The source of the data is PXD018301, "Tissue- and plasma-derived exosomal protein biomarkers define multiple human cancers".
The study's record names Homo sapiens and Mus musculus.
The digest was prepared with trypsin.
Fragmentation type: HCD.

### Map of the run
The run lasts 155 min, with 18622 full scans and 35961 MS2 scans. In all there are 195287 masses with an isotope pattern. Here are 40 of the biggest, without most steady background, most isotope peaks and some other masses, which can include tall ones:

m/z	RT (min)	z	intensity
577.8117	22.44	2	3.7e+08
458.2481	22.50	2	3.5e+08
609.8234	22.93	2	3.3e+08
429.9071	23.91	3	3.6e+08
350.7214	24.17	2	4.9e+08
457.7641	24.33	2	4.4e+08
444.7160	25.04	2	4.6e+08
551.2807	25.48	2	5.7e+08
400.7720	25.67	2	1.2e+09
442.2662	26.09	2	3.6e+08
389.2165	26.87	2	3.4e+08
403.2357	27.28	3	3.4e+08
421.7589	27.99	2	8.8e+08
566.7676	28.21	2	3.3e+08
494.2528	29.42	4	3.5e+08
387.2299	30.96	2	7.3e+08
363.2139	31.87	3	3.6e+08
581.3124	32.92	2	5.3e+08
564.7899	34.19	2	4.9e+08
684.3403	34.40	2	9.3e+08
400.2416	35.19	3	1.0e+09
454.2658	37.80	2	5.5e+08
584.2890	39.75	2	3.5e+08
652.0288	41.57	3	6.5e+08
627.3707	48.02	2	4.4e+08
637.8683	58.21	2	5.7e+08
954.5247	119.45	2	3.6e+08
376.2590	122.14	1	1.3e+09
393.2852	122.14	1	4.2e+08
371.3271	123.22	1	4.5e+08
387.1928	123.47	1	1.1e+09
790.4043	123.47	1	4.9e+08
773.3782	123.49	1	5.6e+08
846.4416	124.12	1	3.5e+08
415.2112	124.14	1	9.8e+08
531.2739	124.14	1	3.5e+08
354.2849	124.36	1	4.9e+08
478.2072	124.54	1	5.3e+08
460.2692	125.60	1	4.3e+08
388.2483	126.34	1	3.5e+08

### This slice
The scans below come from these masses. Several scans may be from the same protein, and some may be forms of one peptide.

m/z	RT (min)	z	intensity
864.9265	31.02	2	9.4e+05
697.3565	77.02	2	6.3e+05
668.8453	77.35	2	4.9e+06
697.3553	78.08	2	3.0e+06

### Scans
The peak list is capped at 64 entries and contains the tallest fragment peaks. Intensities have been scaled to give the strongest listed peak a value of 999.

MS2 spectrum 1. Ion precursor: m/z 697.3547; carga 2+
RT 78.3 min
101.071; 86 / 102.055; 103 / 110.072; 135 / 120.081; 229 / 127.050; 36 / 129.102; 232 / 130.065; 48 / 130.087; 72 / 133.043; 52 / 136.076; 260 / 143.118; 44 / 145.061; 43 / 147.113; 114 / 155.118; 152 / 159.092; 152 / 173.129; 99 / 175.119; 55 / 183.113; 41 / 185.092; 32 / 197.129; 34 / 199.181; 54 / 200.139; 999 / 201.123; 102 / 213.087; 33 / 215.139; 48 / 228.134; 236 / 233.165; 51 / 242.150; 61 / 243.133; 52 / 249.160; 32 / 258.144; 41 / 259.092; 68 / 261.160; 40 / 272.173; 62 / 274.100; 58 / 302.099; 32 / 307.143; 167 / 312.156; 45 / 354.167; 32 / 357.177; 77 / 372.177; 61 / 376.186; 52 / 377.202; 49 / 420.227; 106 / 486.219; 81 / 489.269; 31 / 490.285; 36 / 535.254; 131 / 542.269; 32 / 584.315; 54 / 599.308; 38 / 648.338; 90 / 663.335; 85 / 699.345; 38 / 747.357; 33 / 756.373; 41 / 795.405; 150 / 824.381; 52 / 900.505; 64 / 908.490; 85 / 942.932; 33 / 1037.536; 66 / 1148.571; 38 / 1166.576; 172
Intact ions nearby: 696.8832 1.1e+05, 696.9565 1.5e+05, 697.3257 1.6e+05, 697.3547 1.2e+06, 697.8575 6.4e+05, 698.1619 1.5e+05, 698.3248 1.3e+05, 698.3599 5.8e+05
Fragment assignments: {"147.113": "y1", "307.143": "y2", "420.227": "y3", "535.254": "y4", "648.338": "y5", "795.405": "y6", "908.490": "y7", "1037.536": "y8", "1166.576": "y9", "228.134": "b2", "357.177": "b3", "486.219": "b4", "599.308": "b5", "129.102": "y1-H2O", "130.087": "y1-NH3", "1148.571": "y9-H2O", "200.139": "a2", "215.139": "int. IE-CO", "233.165": "int. LF-CO", "243.133": "int. IE", "259.092": "int. EE", "261.160": "int. LF", "354.167": "int. IEE-H2O", "372.177": "int. IEE", "376.186": "int. FLD", "489.269": "int. LFLD", "102.055": "imm(E)", "120.081": "imm(F)", "133.043": "imm(C(cam))"}
First choice: (+57.02)-GIEELFLDLC(+57.02)K (favoured, 70%) or anything else (outside chance, 30%)

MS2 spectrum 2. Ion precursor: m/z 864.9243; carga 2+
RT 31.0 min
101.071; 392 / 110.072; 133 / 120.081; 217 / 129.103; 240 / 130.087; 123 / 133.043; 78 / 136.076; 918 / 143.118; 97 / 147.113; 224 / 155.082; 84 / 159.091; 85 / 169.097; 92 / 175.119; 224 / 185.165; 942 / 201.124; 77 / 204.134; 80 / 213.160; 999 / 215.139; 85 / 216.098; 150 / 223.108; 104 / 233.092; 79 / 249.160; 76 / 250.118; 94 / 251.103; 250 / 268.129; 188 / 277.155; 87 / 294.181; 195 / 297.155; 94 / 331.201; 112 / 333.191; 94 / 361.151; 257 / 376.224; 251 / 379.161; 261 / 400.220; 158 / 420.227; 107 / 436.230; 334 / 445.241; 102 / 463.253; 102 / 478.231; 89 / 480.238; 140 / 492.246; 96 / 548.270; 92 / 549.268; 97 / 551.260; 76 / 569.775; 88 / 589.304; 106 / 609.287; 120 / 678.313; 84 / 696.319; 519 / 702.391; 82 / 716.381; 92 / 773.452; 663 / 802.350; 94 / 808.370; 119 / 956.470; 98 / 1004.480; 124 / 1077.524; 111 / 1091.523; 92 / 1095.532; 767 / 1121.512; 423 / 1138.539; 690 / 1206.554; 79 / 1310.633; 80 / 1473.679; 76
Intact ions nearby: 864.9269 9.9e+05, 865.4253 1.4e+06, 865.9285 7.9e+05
Fragment assignments: {"147.113": "y1", "294.181": "y2", "609.287": "y5", "696.319": "y6", "1138.539": "y10", "569.775": "y10++", "213.160": "b2", "376.224": "b3", "463.253": "b4", "129.103": "y1-H2O", "130.087": "y1-NH3", "277.155": "y2-NH3", "678.313": "y6-H2O", "1121.512": "y10-NH3", "445.241": "b4-H2O", "185.165": "a2", "216.098": "int. SQ", "223.108": "int. YS-CO", "233.092": "int. YS-H2O", "251.103": "int. YS", "361.151": "int. YSQ-H2O", "379.161": "int. YSQ", "492.246": "int. IYSQ", "101.071": "imm(Q)", "120.081": "imm(F)", "136.076": "imm(Y)"}
First choice: VIYSQPSTR(+0.98)SEGEFK (probable, 90%)

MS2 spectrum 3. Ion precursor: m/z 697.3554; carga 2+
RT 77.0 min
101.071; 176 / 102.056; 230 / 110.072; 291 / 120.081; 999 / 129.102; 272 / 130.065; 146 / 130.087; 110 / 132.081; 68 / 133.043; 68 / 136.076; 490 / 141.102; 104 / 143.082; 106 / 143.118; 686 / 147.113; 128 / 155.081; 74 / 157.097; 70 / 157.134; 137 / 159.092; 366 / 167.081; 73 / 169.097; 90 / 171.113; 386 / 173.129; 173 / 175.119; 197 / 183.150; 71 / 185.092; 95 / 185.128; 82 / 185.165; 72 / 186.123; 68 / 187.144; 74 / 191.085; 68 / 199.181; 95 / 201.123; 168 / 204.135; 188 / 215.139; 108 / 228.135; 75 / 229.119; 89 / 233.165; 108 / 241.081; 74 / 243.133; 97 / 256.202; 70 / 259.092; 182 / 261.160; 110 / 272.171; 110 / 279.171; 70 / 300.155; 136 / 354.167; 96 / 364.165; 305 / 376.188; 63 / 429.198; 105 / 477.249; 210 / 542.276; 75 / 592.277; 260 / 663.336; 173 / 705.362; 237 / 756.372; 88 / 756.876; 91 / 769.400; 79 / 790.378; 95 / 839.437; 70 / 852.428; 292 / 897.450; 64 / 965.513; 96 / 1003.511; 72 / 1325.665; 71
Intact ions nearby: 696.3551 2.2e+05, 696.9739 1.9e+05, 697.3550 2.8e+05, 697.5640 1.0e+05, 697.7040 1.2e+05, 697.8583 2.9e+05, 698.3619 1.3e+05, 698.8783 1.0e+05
Fragment assignments: none
First choice: unassigned

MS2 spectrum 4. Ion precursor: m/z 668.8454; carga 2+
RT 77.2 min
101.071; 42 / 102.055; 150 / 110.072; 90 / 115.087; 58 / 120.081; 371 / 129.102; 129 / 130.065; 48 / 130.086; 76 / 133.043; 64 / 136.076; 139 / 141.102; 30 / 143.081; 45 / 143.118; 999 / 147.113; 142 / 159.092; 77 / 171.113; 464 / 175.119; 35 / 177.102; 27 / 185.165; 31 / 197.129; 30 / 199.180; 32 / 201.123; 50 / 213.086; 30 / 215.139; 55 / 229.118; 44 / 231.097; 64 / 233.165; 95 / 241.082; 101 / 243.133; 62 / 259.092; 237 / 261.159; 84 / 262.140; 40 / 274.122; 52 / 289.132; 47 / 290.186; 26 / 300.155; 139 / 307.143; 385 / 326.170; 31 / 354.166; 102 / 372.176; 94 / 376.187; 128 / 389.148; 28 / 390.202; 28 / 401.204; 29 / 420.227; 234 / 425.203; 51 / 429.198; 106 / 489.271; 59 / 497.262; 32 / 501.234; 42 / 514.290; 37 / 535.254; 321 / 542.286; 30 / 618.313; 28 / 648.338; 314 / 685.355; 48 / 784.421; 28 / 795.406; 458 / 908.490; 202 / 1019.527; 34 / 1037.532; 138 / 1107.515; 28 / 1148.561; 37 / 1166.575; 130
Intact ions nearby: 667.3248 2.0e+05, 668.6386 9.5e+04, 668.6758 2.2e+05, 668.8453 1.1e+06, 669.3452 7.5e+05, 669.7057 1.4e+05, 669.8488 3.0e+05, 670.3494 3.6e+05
Fragment assignments: {"147.113": "y1", "307.143": "y2", "420.227": "y3", "535.254": "y4", "648.338": "y5", "795.406": "y6", "908.490": "y7", "1037.532": "y8", "1166.575": "y9", "171.113": "b2", "300.155": "b3", "429.198": "b4", "542.286": "b5", "129.102": "y1-H2O", "130.086": "y1-NH3", "289.132": "y2-H2O", "1019.527": "y8-H2O", "1148.561": "y9-H2O", "784.421": "b7-H2O", "143.118": "a2", "401.204": "a4", "514.290": "a5", "201.123": "int. LD-CO", "215.139": "int. IE-CO", "229.118": "int. LD", "231.097": "int. EE-CO", "233.165": "int. LF-CO", "241.082": "int. EE-H2O", "243.133": "int. IE", "259.092": "int. EE", "261.159": "int. LF", "274.122": "int. LC(+57.02)", "354.166": "int. IEE-H2O", "372.176": "int. IEE", "376.187": "int. FLD", "389.148": "int. DLC(+57.02)", "390.202": "int. ELF", "489.271": "int. LFLD", "102.055": "imm(E)", "120.081": "imm(F)", "133.043": "imm(C(cam))"}
First choice: GIEELFLDLC(+57.02)K (secure, 99%)

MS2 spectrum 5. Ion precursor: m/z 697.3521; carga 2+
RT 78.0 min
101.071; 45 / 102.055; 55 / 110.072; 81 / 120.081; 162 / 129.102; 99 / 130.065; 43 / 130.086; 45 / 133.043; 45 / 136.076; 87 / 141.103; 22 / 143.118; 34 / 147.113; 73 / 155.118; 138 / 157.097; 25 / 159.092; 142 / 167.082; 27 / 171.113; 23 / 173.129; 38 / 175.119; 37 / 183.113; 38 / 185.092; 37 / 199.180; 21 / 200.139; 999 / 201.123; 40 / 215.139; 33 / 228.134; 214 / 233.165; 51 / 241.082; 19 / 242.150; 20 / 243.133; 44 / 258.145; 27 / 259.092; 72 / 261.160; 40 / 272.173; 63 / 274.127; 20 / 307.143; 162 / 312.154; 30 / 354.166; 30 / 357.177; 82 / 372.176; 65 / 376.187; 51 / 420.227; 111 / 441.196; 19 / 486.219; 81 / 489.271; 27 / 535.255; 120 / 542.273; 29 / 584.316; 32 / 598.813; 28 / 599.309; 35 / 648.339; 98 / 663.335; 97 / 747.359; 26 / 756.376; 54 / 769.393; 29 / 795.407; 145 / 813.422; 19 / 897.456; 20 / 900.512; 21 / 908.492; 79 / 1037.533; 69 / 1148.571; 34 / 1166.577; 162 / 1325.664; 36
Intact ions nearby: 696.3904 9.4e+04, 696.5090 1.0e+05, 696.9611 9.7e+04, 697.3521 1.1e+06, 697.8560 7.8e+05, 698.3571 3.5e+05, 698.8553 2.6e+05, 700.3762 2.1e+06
Fragment assignments: {"147.113": "y1", "307.143": "y2", "420.227": "y3", "535.255": "y4", "648.339": "y5", "795.407": "y6", "908.492": "y7", "1037.533": "y8", "1166.577": "y9", "228.134": "b2", "357.177": "b3", "486.219": "b4", "599.309": "b5", "129.102": "y1-H2O", "130.086": "y1-NH3", "1148.571": "y9-H2O", "200.139": "a2", "215.139": "int. IE-CO", "233.165": "int. LF-CO", "241.082": "int. EE-H2O", "243.133": "int. IE", "259.092": "int. EE", "261.160": "int. LF", "354.166": "int. IEE-H2O", "372.176": "int. IEE", "376.187": "int. FLD", "489.271": "int. LFLD", "102.055": "imm(E)", "120.081": "imm(F)", "133.043": "imm(C(cam))"}
First choice: (+57.02)-GIEELFLDLC(+57.02)K (outside chance, 35%) or anything else (favoured, 65%)

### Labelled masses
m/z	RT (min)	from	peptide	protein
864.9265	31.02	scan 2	VIYSQPSTR(+0.98)SEGEFK	F11r
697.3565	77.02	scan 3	unknown	-
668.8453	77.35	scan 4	GIEELFLDLC(+57.02)K	Rab21
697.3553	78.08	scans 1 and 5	(+57.02)-GIEELFLDLC(+57.02)K (uncertain)	Rab21, if the peptide is right